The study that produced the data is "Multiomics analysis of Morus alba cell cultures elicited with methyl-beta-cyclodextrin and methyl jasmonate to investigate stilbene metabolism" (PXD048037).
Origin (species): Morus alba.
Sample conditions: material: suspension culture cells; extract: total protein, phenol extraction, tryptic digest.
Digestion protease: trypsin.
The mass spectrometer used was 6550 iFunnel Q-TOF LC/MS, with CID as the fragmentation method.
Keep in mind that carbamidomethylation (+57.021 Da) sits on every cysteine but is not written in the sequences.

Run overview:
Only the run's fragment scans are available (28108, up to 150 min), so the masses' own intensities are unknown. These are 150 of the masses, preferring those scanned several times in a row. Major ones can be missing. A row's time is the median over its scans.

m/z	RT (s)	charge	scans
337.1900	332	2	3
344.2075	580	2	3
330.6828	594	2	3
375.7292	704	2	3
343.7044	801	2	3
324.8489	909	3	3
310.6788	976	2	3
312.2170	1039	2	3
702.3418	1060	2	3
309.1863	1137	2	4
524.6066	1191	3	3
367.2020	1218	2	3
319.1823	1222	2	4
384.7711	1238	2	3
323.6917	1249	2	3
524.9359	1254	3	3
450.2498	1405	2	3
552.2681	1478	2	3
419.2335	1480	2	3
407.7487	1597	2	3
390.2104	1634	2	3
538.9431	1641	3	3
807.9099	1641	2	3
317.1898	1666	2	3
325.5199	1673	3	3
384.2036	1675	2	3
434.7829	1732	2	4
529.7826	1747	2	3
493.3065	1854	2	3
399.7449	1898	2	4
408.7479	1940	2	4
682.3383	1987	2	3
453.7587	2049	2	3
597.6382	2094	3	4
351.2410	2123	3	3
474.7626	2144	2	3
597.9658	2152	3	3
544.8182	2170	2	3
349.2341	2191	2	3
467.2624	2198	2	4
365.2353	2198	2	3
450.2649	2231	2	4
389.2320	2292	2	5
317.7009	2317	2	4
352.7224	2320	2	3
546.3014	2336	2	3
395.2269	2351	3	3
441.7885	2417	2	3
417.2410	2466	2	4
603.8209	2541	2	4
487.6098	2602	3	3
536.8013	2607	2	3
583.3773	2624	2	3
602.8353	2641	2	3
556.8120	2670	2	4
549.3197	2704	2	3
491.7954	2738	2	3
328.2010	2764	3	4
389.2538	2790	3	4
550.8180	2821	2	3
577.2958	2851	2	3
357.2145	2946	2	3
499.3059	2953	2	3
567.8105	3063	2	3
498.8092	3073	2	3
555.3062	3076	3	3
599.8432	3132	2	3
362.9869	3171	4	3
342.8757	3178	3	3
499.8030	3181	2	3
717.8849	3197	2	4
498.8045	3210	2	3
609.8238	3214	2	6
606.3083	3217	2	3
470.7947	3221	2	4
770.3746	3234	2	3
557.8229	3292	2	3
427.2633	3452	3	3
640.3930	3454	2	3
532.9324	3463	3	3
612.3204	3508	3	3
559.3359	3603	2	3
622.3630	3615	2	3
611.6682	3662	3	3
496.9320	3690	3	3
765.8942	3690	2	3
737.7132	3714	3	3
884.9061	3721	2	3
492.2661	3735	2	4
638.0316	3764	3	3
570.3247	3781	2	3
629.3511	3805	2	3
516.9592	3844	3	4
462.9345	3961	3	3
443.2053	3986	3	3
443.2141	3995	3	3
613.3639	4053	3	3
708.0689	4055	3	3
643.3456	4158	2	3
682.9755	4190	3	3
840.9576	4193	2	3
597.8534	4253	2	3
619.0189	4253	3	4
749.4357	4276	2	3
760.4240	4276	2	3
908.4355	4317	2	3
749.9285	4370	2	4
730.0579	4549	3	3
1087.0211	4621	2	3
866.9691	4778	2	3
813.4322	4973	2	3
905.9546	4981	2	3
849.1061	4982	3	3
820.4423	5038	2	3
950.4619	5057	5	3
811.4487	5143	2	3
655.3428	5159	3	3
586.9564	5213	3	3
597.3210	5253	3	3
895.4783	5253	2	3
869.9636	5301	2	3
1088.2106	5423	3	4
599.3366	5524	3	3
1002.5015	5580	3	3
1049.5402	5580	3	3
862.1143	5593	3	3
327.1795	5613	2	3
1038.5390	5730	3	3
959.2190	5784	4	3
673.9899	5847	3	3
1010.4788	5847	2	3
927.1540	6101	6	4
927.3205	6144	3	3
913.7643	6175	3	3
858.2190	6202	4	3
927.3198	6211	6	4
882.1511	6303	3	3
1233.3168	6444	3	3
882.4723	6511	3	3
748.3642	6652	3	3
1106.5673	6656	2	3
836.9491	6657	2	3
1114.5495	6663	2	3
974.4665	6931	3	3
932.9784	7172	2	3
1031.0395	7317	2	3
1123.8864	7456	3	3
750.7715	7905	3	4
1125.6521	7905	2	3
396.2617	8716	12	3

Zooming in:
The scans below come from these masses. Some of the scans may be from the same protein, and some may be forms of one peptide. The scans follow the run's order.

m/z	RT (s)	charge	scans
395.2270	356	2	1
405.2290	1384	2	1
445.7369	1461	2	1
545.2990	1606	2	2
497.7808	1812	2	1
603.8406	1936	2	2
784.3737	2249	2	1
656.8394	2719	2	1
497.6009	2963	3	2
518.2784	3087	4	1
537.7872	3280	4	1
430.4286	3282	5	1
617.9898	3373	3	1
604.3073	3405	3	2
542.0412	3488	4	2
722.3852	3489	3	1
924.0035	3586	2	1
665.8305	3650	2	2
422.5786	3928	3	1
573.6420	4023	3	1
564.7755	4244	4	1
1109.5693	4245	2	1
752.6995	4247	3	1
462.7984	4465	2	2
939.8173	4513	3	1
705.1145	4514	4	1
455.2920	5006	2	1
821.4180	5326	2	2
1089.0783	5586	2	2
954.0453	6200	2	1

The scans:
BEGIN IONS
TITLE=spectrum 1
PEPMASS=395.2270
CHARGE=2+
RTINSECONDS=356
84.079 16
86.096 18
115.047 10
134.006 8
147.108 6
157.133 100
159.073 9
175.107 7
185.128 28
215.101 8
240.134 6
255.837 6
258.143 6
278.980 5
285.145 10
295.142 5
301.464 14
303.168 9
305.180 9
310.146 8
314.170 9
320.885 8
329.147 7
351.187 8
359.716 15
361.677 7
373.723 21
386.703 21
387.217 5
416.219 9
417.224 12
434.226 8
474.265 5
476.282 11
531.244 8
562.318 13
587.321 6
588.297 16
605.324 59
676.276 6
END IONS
Match: AIEK[Carbamyl]SAK, moderate; AIEKSAK[Carbamyl], very weak
The site of the modification is ambiguous.
Source protein: Mitochondrial outer membrane protein porin of 34 kDa (L484_001516, W9QZM5, Morus notabilis), if the peptide is right
Assignments under the best match: 157.13: a2; 605.32: y5; 185.13: b2; 86.10: imm. L/I; 84.08: imm. K-NH3; 588.30: y5-NH3; 476.28: y4; 303.17: y5++; 305.18: y3; 314.17: b3

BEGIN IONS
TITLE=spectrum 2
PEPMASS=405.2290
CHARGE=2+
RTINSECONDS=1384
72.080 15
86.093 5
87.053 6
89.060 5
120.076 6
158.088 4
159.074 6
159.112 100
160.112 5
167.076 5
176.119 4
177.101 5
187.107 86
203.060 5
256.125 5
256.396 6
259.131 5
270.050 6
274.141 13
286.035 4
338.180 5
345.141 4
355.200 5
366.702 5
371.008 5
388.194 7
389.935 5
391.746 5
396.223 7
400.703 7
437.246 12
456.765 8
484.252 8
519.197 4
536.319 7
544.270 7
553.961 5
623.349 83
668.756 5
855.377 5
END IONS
Match: SVSVVYR, very strong
Source protein: DNA repair RAD52-like protein (L484_012654, W9SK35, Morus notabilis)
Assignments: 159.11: a2; 187.11: b2; 623.35: y5; 72.08: imm. V; 274.14: b3; 437.25: y3; 396.22: precursor-H2O++; 536.32: y4; 256.13: b3-H2O; 355.20: b4-H2O; 338.18: y2

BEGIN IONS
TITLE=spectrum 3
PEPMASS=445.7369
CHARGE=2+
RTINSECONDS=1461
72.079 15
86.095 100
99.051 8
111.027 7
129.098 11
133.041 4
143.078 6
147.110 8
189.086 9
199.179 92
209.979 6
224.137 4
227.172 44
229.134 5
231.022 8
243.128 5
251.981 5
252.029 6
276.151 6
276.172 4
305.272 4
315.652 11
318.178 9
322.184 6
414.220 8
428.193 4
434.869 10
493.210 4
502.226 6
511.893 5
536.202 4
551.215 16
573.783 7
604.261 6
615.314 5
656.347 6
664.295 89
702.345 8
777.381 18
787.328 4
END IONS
Match: IIICDEK, strong
Source protein: Upstream activation factor subunit spp27 (L484_011505, W9RJM4, Morus notabilis)
Assignments: 86.10: imm. L/I; 199.18: a2; 664.30: y5; 227.17: b2; 777.38: y6; 551.22: y4; 147.11: y1; 276.15: y2; 615.31: b5; 133.04: imm. C(cam)

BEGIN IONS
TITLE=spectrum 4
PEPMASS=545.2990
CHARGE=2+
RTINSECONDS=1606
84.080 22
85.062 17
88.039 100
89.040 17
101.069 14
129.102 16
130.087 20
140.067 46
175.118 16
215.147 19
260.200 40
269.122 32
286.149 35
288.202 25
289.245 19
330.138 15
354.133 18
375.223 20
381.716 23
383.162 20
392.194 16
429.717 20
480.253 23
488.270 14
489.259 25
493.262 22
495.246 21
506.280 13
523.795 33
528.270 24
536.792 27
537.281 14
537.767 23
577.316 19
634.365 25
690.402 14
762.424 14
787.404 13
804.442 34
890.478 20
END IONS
Match: NK[Carbamyl]NITTDIK, strong
Source protein: Mitochondrial outer membrane protein porin of 34 kDa (L484_001516, W9QZM5, Morus notabilis)
Assignments: 88.04: imm. D; 286.15: b2; 804.44: y7; 269.12: b2-NH3; 84.08: imm. K-NH3; 375.22: y3; 383.16: b3-NH3; 130.09: y1-NH3; 577.32: y5; 129.10: y1-H2O; 488.27: y8++; 690.40: y6

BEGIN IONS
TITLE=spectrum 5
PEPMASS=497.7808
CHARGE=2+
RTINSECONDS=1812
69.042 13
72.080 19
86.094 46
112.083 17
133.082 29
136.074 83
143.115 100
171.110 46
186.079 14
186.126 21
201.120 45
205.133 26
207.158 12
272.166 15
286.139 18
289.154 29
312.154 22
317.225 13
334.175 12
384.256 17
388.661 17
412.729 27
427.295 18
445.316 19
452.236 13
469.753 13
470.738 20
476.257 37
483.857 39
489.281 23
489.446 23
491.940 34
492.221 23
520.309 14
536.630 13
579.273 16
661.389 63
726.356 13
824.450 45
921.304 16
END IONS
Match: none found

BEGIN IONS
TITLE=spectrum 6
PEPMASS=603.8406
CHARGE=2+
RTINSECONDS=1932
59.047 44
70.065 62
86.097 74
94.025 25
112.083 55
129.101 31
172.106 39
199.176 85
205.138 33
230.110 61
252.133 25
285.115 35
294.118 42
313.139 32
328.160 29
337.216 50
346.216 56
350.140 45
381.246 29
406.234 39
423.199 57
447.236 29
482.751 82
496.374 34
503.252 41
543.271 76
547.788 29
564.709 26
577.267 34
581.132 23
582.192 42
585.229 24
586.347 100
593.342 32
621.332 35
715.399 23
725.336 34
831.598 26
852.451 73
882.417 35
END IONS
Match: LIQHEWRPK, weak
Source protein: Mitochondrial outer membrane protein porin of 34 kDa (L484_001516, W9QZM5, Morus notabilis), if the peptide is right
Assignments: 586.35: y4; 86.10: imm. L/I; 852.45: y6; 70.07: imm. P; 621.33: b5; 593.34: a5; 129.10: y1-H2O; 715.40: y5

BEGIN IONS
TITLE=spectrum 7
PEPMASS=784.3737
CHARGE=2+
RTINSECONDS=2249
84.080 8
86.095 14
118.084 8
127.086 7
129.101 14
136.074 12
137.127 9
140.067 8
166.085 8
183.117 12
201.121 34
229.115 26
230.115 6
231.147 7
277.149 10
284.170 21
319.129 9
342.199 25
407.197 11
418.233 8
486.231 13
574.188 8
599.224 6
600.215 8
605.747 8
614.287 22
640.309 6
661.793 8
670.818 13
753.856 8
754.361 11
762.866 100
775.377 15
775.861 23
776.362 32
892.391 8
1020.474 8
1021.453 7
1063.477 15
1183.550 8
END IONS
Match: DLLYK[Carbamyl]DYQSDHK, strong
Source protein: Mitochondrial outer membrane protein porin of 34 kDa (L484_001516, W9QZM5, Morus notabilis)
Assignments: 201.12: a2; 776.36: precursor-NH3++ isotope; 229.12: b2; 342.20: b3; 775.86: precursor-NH3++; 614.29: y5; 284.17: y2; 775.38: precursor-H2O++; 1063.48: y8; 129.10: y1-H2O; 86.10: imm. L/I; 486.23: y4; 136.07: imm. Y; 661.79: y10-NH3++; 892.39: y7; 84.08: imm. K-NH3

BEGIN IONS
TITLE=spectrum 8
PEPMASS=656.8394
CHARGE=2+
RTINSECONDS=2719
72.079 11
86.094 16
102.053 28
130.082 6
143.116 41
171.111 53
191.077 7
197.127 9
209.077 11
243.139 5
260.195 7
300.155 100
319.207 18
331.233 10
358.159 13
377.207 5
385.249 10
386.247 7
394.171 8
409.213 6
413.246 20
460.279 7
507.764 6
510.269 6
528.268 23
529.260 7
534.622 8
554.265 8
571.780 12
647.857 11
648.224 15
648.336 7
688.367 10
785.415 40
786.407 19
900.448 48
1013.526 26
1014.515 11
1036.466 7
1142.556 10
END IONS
Match: GLEIDPNNEALK, very strong
Source protein: Heat shock protein STI (L484_019004, W9R4M6, Morus notabilis)
Assignments: 300.16: b3; 171.11: b2; 900.45: y8; 143.12: a2; 785.42: y7; 102.05: imm. E; 1013.53: y9; 528.27: b5; 413.25: b4; 86.09: imm. L/I; 358.16: int. EID; 571.78: y10++; 331.23: y3; 1142.56: y10; 688.37: y6; 260.20: y2; 1036.47: b10-NH3; 460.28: y4; 648.34: precursor-NH3++

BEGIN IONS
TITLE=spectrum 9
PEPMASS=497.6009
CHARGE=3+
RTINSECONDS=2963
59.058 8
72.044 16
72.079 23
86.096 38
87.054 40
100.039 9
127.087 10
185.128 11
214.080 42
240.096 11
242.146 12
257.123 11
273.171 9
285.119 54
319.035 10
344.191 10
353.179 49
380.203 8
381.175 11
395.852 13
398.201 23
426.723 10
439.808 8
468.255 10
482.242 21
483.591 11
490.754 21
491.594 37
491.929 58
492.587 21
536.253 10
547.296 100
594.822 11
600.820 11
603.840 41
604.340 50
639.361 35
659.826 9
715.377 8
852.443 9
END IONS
Match: [Formyl]-ANALIQHEWRPK, moderate
Source protein: Mitochondrial outer membrane protein porin of 34 kDa (L484_001516, W9QZM5, Morus notabilis), if the peptide is right
Assignments: 547.30: y8++; 491.93: precursor-NH3+++; 285.12: b3; 604.34: y9++ isotope; 214.08: b2; 603.84: y9++; 87.05: imm. N; 86.10: imm. L/I; 491.59: precursor-H2O+++; 639.36: y10++; 398.20: b4; 482.24: y7-NH3++; 490.75: y7++; 72.04: a1; 381.18: b4-NH3; 185.13: int. AL; 257.12: a3; 426.72: y6++; 852.44: y6; 100.04: b1; 715.38: y5

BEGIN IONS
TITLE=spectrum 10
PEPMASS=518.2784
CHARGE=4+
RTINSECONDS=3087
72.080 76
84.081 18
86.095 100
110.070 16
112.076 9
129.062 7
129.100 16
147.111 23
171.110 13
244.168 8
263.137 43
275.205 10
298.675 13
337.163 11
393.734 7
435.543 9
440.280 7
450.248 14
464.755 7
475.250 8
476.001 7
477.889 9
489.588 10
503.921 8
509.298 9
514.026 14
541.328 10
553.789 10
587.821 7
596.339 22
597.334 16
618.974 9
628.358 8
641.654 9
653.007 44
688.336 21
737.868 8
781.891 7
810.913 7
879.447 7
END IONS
Match: LGAAHLGLGHFDDAVSAYKK, strong
Source protein: Heat shock protein STI (L484_019004, W9R4M6, Morus notabilis)
Assignments: 86.10: imm. L/I; 72.08: imm. V; 653.01: y19+++; 147.11: y1; 596.34: y5; 688.34: b14++; 84.08: imm. K-NH3; 110.07: imm. H; 129.10: y1-H2O; 514.03: precursor-NH3++++; 450.25: b5; 298.68: y5++; 171.11: b2; 275.21: y2; 435.54: b13+++; 509.30: y4; 737.87: b15++; 879.45: y16++; 810.91: y15++

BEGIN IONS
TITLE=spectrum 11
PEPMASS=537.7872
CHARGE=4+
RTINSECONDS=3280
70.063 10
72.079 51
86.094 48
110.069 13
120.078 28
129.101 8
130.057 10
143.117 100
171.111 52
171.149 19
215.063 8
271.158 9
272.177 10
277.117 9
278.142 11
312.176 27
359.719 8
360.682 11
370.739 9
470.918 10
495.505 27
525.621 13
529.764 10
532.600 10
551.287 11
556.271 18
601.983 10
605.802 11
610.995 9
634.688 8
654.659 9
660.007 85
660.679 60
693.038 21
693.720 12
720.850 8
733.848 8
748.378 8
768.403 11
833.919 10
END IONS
Match: AVFEELKETPHVVELDHR, strong
Source protein: Glutaredoxin domain-containing protein (L484_024302, W9QHE7, Morus notabilis)
Assignments: 143.12: a2; 660.01: y16+++; 171.11: b2; 72.08: imm. V; 86.09: imm. L/I; 120.08: imm. F; 312.18: y2; 693.04: y17+++; 110.07: imm. H; 551.29: y9++; 768.40: y6; 70.06: imm. P; 611.00: y15+++; 277.12: int. FE

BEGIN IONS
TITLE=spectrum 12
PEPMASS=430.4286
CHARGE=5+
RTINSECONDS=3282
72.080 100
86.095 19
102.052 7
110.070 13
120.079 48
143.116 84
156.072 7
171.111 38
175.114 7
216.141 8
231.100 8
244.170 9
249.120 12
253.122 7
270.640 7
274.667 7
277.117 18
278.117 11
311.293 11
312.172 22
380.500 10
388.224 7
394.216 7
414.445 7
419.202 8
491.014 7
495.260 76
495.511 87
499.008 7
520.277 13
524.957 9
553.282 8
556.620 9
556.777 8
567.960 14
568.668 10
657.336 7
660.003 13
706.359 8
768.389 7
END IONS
The same neutral mass as scan 11, in a different charge state and at about the same time. Recurring here: scan 11's b2, y2, y6 and y16+++.
Match: AVFEELKETPHVVELDHR, strong
Source protein: Glutaredoxin domain-containing protein (L484_024302, W9QHE7, Morus notabilis)
Assignments: 72.08: imm. V; 143.12: a2; 120.08: imm. F; 171.11: b2; 312.17: y2; 86.10: imm. L/I; 277.12: int. FE; 567.96: y14+++; 110.07: imm. H; 660.00: y16+++; 249.12: int. FE-CO; 524.96: y13+++; 175.11: y1; 768.39: y6; 270.64: y4++; 657.34: y11-H2O++

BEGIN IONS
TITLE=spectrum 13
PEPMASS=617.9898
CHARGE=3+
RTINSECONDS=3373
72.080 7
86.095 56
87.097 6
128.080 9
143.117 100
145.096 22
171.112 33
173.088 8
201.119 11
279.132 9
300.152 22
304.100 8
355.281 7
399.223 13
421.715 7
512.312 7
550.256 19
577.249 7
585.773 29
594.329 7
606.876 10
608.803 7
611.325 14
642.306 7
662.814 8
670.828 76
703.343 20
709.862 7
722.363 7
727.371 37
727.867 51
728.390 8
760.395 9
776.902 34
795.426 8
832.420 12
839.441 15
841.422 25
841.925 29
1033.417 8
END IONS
Match: GIEVLGLACHVSNAQQR, very strong
Source protein: Dehydrogenase/reductase SDR family member 4 (L484_013612, W9QX41, Morus notabilis)
Assignments: 143.12: a2; 670.83: y12++; 86.10: imm. L/I; 727.87: y13++ isotope; 727.37: y13++; 776.90: y14++; 171.11: b2; 585.77: y10++; 841.93: y15++ isotope; 841.42: y15++; 300.15: b3; 703.34: y6; 550.26: y9++; 399.22: b4; 832.42: y15-H2O++; 72.08: imm. V; 512.31: b5; 642.31: y11++; 87.10: imm. L/I isotope

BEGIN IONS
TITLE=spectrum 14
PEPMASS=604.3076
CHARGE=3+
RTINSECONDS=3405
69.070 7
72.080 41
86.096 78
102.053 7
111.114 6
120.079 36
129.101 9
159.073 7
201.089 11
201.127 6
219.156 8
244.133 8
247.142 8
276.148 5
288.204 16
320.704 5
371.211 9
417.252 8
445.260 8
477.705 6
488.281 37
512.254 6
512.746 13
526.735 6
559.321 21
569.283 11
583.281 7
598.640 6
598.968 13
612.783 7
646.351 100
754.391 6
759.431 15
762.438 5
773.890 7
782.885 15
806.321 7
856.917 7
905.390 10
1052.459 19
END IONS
Match: no peptide assigned

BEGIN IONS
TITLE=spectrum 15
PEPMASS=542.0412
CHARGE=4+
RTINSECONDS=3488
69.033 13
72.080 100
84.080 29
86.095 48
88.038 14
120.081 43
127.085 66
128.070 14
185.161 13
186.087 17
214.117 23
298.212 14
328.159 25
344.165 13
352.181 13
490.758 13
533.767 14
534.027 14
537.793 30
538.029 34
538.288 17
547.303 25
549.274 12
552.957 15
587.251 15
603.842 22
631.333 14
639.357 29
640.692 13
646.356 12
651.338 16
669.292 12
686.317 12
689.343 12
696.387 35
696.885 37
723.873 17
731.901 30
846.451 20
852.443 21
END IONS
Match: VNNFGK[Carbamyl]ANALIQHEWRPK, strong
Source protein: Mitochondrial outer membrane protein porin of 34 kDa (L484_001516, W9QZM5, Morus notabilis)
Assignments: 72.08: imm. V; 86.10: imm. L/I; 120.08: imm. F; 696.89: y11++ isotope; 696.39: y11++; 731.90: y12++; 537.79: precursor-NH3++++; 639.36: y10++; 84.08: imm. K-NH3; 547.30: y8++; 328.16: b3; 214.12: b2; 603.84: y9++; 852.44: y6; 538.29: y8-H2O++; 186.09: int. AN; 651.34: y16+++; 298.21: int. ALI; 490.76: y7++; 352.18: b6++; 686.32: b6-NH3

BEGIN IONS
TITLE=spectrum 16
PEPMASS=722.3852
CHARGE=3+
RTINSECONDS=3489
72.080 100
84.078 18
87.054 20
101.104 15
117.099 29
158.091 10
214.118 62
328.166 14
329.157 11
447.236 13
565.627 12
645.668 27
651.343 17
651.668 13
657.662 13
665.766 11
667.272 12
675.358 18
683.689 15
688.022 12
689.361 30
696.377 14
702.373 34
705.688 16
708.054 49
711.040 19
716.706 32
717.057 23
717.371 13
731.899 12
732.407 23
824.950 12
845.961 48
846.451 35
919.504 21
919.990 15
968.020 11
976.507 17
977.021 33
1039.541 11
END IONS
Match: VNNFGK[Carbamyl]ANALIQHEWRPK, weak
Source protein: Mitochondrial outer membrane protein porin of 34 kDa (L484_001516, W9QZM5, Morus notabilis), if the peptide is right
Assignments: 72.08: imm. V; 214.12: b2; 845.96: y14++; 716.71: precursor-NH3+++; 689.36: y17+++; 919.50: y15++; 651.34: y16+++; 976.51: y16++; 328.17: b3; 696.38: y11++; 717.37: b13-NH3++; 447.24: int. FGK[Carbamyl]A; 731.90: y12++; 968.02: y16-NH3++

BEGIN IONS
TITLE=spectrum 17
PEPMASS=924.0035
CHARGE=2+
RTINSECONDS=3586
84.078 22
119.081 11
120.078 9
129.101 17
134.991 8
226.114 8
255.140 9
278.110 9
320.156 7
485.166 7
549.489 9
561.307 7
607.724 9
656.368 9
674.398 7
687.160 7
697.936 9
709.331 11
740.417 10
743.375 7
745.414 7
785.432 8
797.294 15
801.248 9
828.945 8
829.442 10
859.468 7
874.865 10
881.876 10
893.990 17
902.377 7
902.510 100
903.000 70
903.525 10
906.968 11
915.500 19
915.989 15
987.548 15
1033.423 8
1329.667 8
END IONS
Match: KGDLFLADVNTQLKNK[Carbamyl], very weak; KGDLFLADVNTQLK[Carbamyl]NK, very weak
The site of the modification is ambiguous.
Source protein: Mitochondrial outer membrane protein porin of 34 kDa (L484_001516, W9QZM5, Morus notabilis), if the peptide is right
Assignments under the best match: 915.50: precursor-NH3++; 987.55: y8; 829.44: b15++; 656.37: b6-H2O; 120.08: imm. F; 674.40: b6; 561.31: b5; 745.41: b7

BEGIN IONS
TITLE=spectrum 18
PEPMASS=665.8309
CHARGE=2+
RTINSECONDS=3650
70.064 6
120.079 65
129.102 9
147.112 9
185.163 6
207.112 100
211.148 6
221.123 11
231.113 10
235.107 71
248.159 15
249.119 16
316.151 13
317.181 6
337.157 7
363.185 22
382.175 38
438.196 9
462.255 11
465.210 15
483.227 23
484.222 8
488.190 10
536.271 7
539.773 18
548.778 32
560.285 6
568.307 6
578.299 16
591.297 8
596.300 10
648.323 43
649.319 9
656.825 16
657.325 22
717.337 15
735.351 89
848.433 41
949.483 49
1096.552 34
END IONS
Match: SFFTLSGEVDTK, very strong
Source protein: Mitochondrial outer membrane protein porin of 34 kDa (L484_001516, W9QZM5, Morus notabilis)
Assignments: 207.11: a2; 735.35: y7; 235.11: b2; 120.08: imm. F; 949.48: y9; 648.32: y6; 848.43: y8; 382.18: b3; 1096.55: y10; 548.78: y10++; 483.23: b4; 363.19: y3; 657.33: precursor-NH3++; 539.77: y10-H2O++; 578.30: b5-H2O; 656.83: precursor-H2O++; 717.34: y7-H2O; 248.16: y2; 465.21: b4-H2O; 316.15: y6-NH3++; 462.26: y4; 596.30: b5; 147.11: y1; 129.10: y1-H2O; 591.30: y5; 568.31: a5

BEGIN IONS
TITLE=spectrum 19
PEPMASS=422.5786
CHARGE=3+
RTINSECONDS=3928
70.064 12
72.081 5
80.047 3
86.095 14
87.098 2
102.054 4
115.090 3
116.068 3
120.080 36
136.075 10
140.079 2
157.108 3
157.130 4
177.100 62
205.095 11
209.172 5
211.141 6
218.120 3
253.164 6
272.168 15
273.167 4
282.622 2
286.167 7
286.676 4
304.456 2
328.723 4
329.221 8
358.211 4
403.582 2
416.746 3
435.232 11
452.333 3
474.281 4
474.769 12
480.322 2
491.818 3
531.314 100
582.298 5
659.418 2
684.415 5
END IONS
Match: GFLRPLFYPR, very strong
Source protein: Putative quinone-oxidoreductase-like protein (L484_015814, W9RLQ1, Morus notabilis)
Assignments: 531.31: y8++; 177.10: a2; 120.08: imm. F; 272.17: y2; 86.10: imm. L/I; 70.06: imm. P; 474.77: y7++; 205.10: b2; 435.23: y3; 136.08: imm. Y; 286.17: b5++; 211.14: int. PL; 582.30: y4; 684.42: b6; 358.21: int. PLF; 474.28: b4; 218.12: y3++; 157.11: y1-H2O; 87.10: imm. L/I isotope; 480.32: int. LRPL

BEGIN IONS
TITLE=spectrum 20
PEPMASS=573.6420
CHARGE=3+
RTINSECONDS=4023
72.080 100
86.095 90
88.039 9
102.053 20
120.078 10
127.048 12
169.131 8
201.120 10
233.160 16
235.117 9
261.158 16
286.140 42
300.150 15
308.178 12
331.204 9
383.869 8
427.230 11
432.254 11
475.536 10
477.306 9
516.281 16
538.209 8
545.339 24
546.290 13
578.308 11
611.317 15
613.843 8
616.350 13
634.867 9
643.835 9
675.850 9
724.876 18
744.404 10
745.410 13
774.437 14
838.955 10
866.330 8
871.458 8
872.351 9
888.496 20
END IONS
Match: GDLFLADVNTQLK[Carbamyl]NK, moderate; GDLFLADVNTQLKNK[Carbamyl], very weak
The site of the modification is ambiguous.
Source protein: Mitochondrial outer membrane protein porin of 34 kDa (L484_001516, W9QZM5, Morus notabilis)
Assignments under the best match: 72.08: imm. V; 86.10: imm. L/I; 286.14: b3; 545.34: y4; 888.50: y7; 261.16: y2; 774.44: y6; 546.29: b5; 432.25: y3; 578.31: y10-H2O++; 120.08: imm. F; 88.04: imm. D; 871.46: y7-NH3

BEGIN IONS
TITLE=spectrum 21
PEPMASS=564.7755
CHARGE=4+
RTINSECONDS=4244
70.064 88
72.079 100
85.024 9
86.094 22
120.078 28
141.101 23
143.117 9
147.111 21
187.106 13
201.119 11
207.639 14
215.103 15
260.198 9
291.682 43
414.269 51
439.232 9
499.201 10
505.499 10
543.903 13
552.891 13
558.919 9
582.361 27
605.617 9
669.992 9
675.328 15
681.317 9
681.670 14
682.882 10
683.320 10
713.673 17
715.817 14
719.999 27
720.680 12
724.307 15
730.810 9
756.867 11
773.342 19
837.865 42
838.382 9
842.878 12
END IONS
Match: VDTNSNLFTTVTVDEPAPGLK and a calcium ion in place of two protons (+37.947 Da), position not fixed by the fragments, weak
Source protein: Mitochondrial outer membrane protein porin of 34 kDa (L484_001516, W9QZM5, Morus notabilis), if the peptide is right
Assignments: 72.08: imm. V; 70.06: imm. P; 414.27: y4; 291.68: y6++; 120.08: imm. F; 582.36: y6; 86.09: imm. L/I; 147.11: y1; 215.10: b2; 207.64: y4++; 187.11: a2; 756.87: y14++; 683.32: y13++; 260.20: y2

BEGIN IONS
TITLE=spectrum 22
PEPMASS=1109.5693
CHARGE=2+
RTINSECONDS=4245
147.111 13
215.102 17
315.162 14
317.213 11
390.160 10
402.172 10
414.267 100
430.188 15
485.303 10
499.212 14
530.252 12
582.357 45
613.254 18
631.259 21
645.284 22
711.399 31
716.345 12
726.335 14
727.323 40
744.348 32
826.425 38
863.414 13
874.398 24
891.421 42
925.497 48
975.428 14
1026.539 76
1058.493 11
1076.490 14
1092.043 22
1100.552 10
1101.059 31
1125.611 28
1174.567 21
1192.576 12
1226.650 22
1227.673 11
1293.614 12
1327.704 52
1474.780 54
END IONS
Match: VDTNSNLFTTVTVDEPAPGLK, very strong
Source protein: Mitochondrial outer membrane protein porin of 34 kDa (L484_001516, W9QZM5, Morus notabilis)
Assignments: 414.27: y4; 1026.54: y10; 1474.78: y14; 1327.70: y13; 925.50: y9; 582.36: y6; 891.42: b8; 727.32: b7-NH3; 826.43: y8; 744.35: b7; 1101.06: precursor-NH3++; 711.40: y7; 1125.61: y11; 874.40: b8-NH3; 1226.65: y12; 631.26: b6; 1174.57: b11-H2O; 613.25: b6-H2O; 215.10: b2; 430.19: b4; 975.43: b9-NH3; 499.21: b5-H2O; 1076.49: b10-NH3; 315.16: int. SNL; 726.34: b7-H2O; 863.41: a8; 147.11: y1; 1293.61: b12; 1192.58: b11; 317.21: y3; 485.30: y5; 1100.55: precursor-H2O++

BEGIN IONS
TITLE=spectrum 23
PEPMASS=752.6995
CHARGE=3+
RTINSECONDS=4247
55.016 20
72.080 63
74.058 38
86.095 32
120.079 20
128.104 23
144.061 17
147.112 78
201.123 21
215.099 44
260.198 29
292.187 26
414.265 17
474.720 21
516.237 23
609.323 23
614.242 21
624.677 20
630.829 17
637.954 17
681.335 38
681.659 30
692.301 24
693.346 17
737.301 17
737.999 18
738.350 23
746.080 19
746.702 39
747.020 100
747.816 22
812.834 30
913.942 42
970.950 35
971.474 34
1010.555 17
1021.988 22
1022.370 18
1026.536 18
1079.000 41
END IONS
Match: no confident match

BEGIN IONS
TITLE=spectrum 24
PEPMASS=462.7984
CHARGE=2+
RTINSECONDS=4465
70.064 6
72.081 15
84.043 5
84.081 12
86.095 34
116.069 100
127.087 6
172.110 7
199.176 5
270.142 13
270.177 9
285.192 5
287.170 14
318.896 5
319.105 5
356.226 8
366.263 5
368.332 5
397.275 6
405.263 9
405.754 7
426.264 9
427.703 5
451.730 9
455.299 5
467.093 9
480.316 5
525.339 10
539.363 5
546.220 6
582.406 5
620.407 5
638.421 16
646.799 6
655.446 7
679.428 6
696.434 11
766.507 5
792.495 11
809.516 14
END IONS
Match: VGLALALK[Carbamyl]P, strong
Source protein: Mitochondrial outer membrane protein porin of 34 kDa (L484_001516, W9QZM5, Morus notabilis)
Assignments: 116.07: y1; 86.10: imm. L/I; 638.42: b7; 72.08: imm. V; 287.17: y2; 809.52: b8; 270.14: y2-NH3; 792.50: b8-NH3; 525.34: b6; 405.26: b8++; 270.18: b3; 356.23: int. ALK[Carbamyl]; 70.06: imm. P; 285.19: int. LK[Carbamyl]; 620.41: b7-H2O

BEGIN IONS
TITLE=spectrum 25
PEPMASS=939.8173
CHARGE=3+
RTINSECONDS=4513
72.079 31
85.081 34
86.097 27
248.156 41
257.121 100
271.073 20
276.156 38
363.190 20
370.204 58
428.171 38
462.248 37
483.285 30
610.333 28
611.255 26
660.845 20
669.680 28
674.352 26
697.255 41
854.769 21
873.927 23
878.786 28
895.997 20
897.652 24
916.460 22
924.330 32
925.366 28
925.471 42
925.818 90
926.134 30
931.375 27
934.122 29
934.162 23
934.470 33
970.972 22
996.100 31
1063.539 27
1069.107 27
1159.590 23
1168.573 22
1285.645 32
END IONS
Match: no confident match

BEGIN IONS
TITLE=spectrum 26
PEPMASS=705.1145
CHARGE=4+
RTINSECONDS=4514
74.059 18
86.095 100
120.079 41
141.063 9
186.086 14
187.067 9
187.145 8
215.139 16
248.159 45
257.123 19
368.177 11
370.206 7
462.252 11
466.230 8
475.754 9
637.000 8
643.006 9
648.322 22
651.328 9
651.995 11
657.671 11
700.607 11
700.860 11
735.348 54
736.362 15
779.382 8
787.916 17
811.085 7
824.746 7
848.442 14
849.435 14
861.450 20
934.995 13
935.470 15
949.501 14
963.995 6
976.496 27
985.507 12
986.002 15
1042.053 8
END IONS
Compared with scan 18, the neutral mass is about 1486.78 Da heavier. Recurring here: scan 18's y2, y4, y6, y7, y8 and y9.
Match: ANALIQHEWRPK[Carbamyl]SFFTLSGEVDTK, moderate
Source protein: Mitochondrial outer membrane protein porin of 34 kDa (L484_001516, W9QZM5, Morus notabilis), if the peptide is right
Assignments: 86.10: imm. L/I; 735.35: y7; 248.16: y2; 120.08: imm. F; 976.50: b16-H2O++; 648.32: y6; 861.45: b14++; 257.12: b3; 74.06: y1++; 787.92: b13++; 215.14: int. TL; 986.00: b16++ isotope; 736.36: y18+++; 186.09: b2; 848.44: y8; 949.50: y9; 935.00: b15++; 985.51: b16++; 700.61: precursor-H2O++++; 462.25: y4; 368.18: y7++; 700.86: precursor-NH3++++; 1042.05: b17++; 187.15: int. TL-CO; 370.21: b4

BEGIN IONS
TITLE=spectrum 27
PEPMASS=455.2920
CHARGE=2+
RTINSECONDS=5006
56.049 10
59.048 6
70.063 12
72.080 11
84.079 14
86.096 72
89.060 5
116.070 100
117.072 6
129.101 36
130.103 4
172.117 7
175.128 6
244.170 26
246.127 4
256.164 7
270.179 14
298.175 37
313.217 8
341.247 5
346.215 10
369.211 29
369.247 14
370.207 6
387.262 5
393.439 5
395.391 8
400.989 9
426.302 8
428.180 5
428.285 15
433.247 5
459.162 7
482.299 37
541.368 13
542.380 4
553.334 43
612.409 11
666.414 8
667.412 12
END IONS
Match: [Formyl]-VGLALALKP, strong
Source protein: Mitochondrial outer membrane protein porin of 34 kDa (L484_001516, W9QZM5, Morus notabilis)
Assignments: 116.07: y1; 86.10: imm. L/I; 553.33: b6; 482.30: b5; 298.18: b3; 369.21: b4; 244.17: y2; 428.29: y4; 369.25: int. LALA; 270.18: a3; 541.37: y5; 70.06: imm. P; 612.41: y6; 72.08: imm. V; 666.41: b7; 256.16: int. ALA; 117.07: y1 isotope

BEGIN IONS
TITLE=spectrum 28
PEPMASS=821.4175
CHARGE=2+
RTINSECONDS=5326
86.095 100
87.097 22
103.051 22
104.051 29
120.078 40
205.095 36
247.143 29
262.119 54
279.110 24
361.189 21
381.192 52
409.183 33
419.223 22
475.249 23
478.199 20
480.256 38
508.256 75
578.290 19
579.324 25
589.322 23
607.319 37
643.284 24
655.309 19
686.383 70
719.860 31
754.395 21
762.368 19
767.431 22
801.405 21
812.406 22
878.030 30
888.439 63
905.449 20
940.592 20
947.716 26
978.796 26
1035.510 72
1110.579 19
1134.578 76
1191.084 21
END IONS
Match: unidentified

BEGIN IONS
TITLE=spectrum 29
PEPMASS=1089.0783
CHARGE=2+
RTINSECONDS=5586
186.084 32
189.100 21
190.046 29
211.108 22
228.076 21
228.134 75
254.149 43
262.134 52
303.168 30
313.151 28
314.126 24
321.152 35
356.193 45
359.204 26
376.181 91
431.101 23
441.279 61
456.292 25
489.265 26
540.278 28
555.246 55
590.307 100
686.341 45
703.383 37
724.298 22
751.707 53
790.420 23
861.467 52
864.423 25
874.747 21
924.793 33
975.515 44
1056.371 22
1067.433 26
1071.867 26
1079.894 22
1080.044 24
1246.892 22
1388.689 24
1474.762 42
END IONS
Match: LNAGLSFSNADLIASLTLNDK, strong
Source protein: Mitochondrial outer membrane protein porin of 34 kDa (L484_001516, W9QZM5, Morus notabilis)
Assignments: 590.31: y5; 376.18: y3; 228.13: b2; 861.47: y8; 686.34: b7-NH3; 356.19: b4; 975.52: y19++; 1474.76: b15; 703.38: b7; 489.27: y4; 790.42: b8; 211.11: b2-NH3

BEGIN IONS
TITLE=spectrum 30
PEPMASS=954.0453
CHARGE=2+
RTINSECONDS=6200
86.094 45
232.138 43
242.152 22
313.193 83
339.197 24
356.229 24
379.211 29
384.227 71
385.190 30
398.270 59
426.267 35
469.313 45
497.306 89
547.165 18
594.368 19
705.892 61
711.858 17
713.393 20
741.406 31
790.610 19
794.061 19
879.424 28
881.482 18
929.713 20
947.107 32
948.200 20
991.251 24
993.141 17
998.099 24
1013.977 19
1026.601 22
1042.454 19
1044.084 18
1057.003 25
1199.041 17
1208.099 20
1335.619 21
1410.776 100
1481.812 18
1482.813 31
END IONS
Match: GIAAIAPTWAGPLPIVFGR, strong
Source protein: AB hydrolase-1 domain-containing protein (L484_015940, W9QYP2, Morus notabilis)
Assignments: 1410.78: y13; 497.31: b6; 705.89: y13++; 398.27: a5; 86.09: imm. L/I; 469.31: a6; 232.14: y2; 426.27: b5; 741.41: y14++; 1482.81: y14 isotope; 379.21: y3; 339.20: int. AGPL; 1026.60: y10; 242.15: b3; 1481.81: y14; 881.48: b9

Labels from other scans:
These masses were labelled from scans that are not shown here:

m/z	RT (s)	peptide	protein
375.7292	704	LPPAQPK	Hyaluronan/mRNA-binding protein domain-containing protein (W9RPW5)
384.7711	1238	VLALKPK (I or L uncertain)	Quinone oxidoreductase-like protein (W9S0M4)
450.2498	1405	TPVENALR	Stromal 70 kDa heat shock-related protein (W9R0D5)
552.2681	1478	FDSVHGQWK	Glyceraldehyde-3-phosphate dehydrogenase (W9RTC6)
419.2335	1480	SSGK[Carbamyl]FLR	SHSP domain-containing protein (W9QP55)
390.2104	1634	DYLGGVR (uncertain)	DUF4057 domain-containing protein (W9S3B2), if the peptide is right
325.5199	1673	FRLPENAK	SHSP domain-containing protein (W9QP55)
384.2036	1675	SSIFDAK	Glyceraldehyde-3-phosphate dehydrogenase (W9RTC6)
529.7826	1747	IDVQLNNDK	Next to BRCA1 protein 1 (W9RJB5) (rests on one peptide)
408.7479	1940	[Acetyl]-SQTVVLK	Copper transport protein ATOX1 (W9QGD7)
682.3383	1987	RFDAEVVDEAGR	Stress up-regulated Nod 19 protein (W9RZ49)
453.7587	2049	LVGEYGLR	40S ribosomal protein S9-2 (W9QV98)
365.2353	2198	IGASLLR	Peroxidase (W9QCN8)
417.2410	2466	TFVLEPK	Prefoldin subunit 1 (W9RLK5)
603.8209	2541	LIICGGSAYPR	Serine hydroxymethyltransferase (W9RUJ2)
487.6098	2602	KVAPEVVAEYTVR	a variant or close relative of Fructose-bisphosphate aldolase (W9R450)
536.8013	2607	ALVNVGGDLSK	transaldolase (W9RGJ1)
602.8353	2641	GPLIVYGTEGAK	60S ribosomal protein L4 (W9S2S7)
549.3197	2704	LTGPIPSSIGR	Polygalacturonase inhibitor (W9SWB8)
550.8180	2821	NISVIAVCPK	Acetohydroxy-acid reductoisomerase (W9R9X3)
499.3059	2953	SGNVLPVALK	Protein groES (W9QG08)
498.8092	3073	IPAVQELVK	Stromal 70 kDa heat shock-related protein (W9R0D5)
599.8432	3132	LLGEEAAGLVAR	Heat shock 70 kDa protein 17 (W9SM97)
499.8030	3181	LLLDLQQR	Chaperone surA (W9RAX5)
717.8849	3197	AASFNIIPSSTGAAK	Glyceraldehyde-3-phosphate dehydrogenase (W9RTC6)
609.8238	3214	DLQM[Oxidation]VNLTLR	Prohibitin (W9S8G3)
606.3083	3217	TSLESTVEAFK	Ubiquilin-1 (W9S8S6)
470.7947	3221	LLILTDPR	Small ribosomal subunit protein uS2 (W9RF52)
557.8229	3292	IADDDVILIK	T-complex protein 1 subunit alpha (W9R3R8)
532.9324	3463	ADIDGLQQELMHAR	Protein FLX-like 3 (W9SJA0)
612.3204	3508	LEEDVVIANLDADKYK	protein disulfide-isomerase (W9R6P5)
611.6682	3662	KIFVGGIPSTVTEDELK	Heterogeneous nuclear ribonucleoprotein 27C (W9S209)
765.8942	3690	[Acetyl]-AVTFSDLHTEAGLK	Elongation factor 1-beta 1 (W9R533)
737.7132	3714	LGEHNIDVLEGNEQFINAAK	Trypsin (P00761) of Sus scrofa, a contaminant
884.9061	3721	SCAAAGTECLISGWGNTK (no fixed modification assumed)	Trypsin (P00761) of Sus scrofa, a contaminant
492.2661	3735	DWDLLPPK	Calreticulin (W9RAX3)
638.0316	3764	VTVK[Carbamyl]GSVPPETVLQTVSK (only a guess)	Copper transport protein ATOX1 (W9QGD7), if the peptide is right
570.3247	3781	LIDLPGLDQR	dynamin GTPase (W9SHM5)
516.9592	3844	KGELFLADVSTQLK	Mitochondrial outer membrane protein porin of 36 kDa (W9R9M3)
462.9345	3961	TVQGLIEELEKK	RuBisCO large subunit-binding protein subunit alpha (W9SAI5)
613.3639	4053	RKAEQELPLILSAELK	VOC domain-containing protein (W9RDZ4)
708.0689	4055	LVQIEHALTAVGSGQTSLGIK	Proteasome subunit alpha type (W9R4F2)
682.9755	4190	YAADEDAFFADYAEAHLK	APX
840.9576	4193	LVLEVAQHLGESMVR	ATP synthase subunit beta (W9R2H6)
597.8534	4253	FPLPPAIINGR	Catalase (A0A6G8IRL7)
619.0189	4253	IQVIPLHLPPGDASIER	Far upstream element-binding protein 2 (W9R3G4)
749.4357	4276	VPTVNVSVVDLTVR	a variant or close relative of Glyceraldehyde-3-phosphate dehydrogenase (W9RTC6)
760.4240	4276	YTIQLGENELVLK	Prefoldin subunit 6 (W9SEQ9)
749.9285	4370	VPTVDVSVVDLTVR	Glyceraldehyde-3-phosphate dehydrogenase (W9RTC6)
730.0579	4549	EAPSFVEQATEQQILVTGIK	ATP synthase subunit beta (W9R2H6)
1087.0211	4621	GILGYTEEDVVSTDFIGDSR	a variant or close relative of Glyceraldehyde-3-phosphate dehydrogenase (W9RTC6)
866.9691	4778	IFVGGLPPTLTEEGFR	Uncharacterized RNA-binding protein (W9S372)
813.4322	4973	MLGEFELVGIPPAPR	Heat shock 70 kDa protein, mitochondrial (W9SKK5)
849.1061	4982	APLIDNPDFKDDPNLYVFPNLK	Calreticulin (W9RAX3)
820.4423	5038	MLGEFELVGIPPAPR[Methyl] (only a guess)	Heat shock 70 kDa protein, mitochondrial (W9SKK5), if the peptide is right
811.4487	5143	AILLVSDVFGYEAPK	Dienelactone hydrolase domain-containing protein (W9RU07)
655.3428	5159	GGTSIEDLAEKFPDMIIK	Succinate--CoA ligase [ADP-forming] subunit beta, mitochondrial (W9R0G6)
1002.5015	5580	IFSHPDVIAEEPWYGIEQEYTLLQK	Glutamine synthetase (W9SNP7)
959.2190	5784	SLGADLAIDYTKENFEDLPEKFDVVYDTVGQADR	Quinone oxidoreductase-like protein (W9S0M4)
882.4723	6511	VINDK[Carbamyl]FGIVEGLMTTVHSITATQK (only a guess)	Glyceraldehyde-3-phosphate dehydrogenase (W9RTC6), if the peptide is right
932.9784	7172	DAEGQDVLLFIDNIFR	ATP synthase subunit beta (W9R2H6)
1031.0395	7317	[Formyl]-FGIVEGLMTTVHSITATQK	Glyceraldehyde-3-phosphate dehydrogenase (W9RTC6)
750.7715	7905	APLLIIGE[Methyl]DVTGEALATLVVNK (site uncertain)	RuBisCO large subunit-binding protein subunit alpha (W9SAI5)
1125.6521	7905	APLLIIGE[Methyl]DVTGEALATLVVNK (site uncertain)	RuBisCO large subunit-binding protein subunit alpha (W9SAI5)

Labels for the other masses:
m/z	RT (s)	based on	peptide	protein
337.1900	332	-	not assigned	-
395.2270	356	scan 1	AIEK[Carbamyl]SAK (uncertain)	Mitochondrial outer membrane protein porin of 34 kDa (W9QZM5), if the peptide is right
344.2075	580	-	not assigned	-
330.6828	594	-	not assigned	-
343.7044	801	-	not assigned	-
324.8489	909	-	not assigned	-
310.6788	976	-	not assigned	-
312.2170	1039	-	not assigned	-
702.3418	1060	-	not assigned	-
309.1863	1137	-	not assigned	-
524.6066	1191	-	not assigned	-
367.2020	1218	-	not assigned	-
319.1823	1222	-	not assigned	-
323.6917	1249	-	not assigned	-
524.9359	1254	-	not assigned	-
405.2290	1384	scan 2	SVSVVYR	DNA repair RAD52-like protein (W9SK35)
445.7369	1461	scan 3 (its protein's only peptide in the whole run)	IIICDEK	Upstream activation factor subunit spp27 (W9RJM4) (rests on one peptide)
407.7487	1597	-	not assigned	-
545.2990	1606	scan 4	NK[Carbamyl]NITTDIK	Mitochondrial outer membrane protein porin of 34 kDa (W9QZM5)
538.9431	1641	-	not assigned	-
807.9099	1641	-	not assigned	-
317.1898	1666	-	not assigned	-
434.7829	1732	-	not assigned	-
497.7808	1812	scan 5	not assigned	-
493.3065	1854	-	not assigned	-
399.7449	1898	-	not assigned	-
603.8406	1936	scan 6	LIQHEWRPK (only a guess)	Mitochondrial outer membrane protein porin of 34 kDa (W9QZM5), if the peptide is right
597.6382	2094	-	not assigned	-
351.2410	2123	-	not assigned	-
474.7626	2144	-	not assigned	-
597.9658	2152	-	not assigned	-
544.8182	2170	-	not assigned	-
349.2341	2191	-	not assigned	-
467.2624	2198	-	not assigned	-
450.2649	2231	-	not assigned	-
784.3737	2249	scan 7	DLLYK[Carbamyl]DYQSDHK	Mitochondrial outer membrane protein porin of 34 kDa (W9QZM5)
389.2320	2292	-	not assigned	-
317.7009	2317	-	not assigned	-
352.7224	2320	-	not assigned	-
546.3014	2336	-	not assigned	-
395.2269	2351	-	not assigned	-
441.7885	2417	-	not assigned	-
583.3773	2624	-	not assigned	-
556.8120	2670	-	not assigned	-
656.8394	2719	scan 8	GLEIDPNNEALK	Heat shock protein STI (W9R4M6)
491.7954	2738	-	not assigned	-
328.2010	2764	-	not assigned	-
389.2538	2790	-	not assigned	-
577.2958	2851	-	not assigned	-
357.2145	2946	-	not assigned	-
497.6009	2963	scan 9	[Formyl]-ANALIQHEWRPK (uncertain)	Mitochondrial outer membrane protein porin of 34 kDa (W9QZM5), if the peptide is right
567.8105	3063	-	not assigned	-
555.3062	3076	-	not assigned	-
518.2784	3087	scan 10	LGAAHLGLGHFDDAVSAYKK	Heat shock protein STI (W9R4M6)
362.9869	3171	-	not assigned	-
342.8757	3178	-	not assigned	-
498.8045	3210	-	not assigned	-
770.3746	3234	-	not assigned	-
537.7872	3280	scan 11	AVFEELKETPHVVELDHR	Glutaredoxin domain-containing protein (W9QHE7)
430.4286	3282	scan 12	AVFEELKETPHVVELDHR	Glutaredoxin domain-containing protein (W9QHE7)
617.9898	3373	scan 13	GIEVLGLACHVSNAQQR	Dehydrogenase/reductase SDR family member 4 (W9QX41)
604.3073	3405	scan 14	not assigned	-
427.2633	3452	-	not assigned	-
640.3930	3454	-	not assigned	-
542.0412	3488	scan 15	VNNFGK[Carbamyl]ANALIQHEWRPK	Mitochondrial outer membrane protein porin of 34 kDa (W9QZM5)
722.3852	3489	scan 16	VNNFGK[Carbamyl]ANALIQHEWRPK (only a guess)	Mitochondrial outer membrane protein porin of 34 kDa (W9QZM5), if the peptide is right
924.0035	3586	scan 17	KGDLFLADVNTQLKNK[Carbamyl] (only a guess)	Mitochondrial outer membrane protein porin of 34 kDa (W9QZM5), if the peptide is right
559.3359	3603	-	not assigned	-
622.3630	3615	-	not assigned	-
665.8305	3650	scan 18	SFFTLSGEVDTK	Mitochondrial outer membrane protein porin of 34 kDa (W9QZM5)
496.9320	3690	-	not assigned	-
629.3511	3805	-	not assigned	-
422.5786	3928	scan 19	GFLRPLFYPR	Putative quinone-oxidoreductase-like protein (W9RLQ1)
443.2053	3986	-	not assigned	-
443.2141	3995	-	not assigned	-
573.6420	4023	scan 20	GDLFLADVNTQLK[Carbamyl]NK (site uncertain)	Mitochondrial outer membrane protein porin of 34 kDa (W9QZM5)
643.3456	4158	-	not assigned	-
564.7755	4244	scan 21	VDTNSNLFTTVTVDEPAPGLK plus a calcium ion in place of two protons (+37.947 Da), site not determined (only a guess)	Mitochondrial outer membrane protein porin of 34 kDa (W9QZM5), if the peptide is right
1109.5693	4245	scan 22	VDTNSNLFTTVTVDEPAPGLK	Mitochondrial outer membrane protein porin of 34 kDa (W9QZM5)
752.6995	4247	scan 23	not assigned	-
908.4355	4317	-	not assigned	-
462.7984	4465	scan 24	VGLALALK[Carbamyl]P	Mitochondrial outer membrane protein porin of 34 kDa (W9QZM5)
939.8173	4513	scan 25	not assigned	-
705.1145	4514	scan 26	ANALIQHEWRPK[Carbamyl]SFFTLSGEVDTK (uncertain)	Mitochondrial outer membrane protein porin of 34 kDa (W9QZM5), if the peptide is right
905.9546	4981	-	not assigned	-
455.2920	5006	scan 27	[Formyl]-VGLALALKP	Mitochondrial outer membrane protein porin of 34 kDa (W9QZM5)
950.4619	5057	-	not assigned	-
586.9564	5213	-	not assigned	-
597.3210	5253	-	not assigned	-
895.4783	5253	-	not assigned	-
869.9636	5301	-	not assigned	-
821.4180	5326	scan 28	not assigned	-
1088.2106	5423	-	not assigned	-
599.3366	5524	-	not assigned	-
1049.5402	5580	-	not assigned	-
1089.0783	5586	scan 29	LNAGLSFSNADLIASLTLNDK	Mitochondrial outer membrane protein porin of 34 kDa (W9QZM5)
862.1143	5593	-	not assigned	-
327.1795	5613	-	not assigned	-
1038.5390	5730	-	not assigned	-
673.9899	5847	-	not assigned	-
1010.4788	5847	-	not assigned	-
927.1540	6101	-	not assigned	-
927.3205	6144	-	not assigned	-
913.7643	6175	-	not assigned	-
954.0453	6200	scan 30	GIAAIAPTWAGPLPIVFGR	AB hydrolase-1 domain-containing protein (W9QYP2)
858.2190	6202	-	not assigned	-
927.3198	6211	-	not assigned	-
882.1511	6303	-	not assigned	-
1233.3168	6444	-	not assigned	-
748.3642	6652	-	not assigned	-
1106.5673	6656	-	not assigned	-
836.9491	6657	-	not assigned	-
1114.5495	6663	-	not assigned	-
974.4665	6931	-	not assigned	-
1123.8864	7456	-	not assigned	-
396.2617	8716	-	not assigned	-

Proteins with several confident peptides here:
- Scans 4, 7, 15, 18, 20, 22, 24, 27 and 29: 8 peptides of Mitochondrial outer membrane protein porin of 34 kDa (L484_001516, W9QZM5, Morus notabilis). These scans cover residues 17-28, 49-91, 158-178, 231-260 and 268-276 of its 276 residues. Scans 1, 6, 9, 16, 17, 21 and 26 may belong here too.
- Scans 8 and 10: 2 peptides of Heat shock protein STI (L484_019004, W9R4M6, Morus notabilis). These scans cover residues 76-107 of its 574 residues.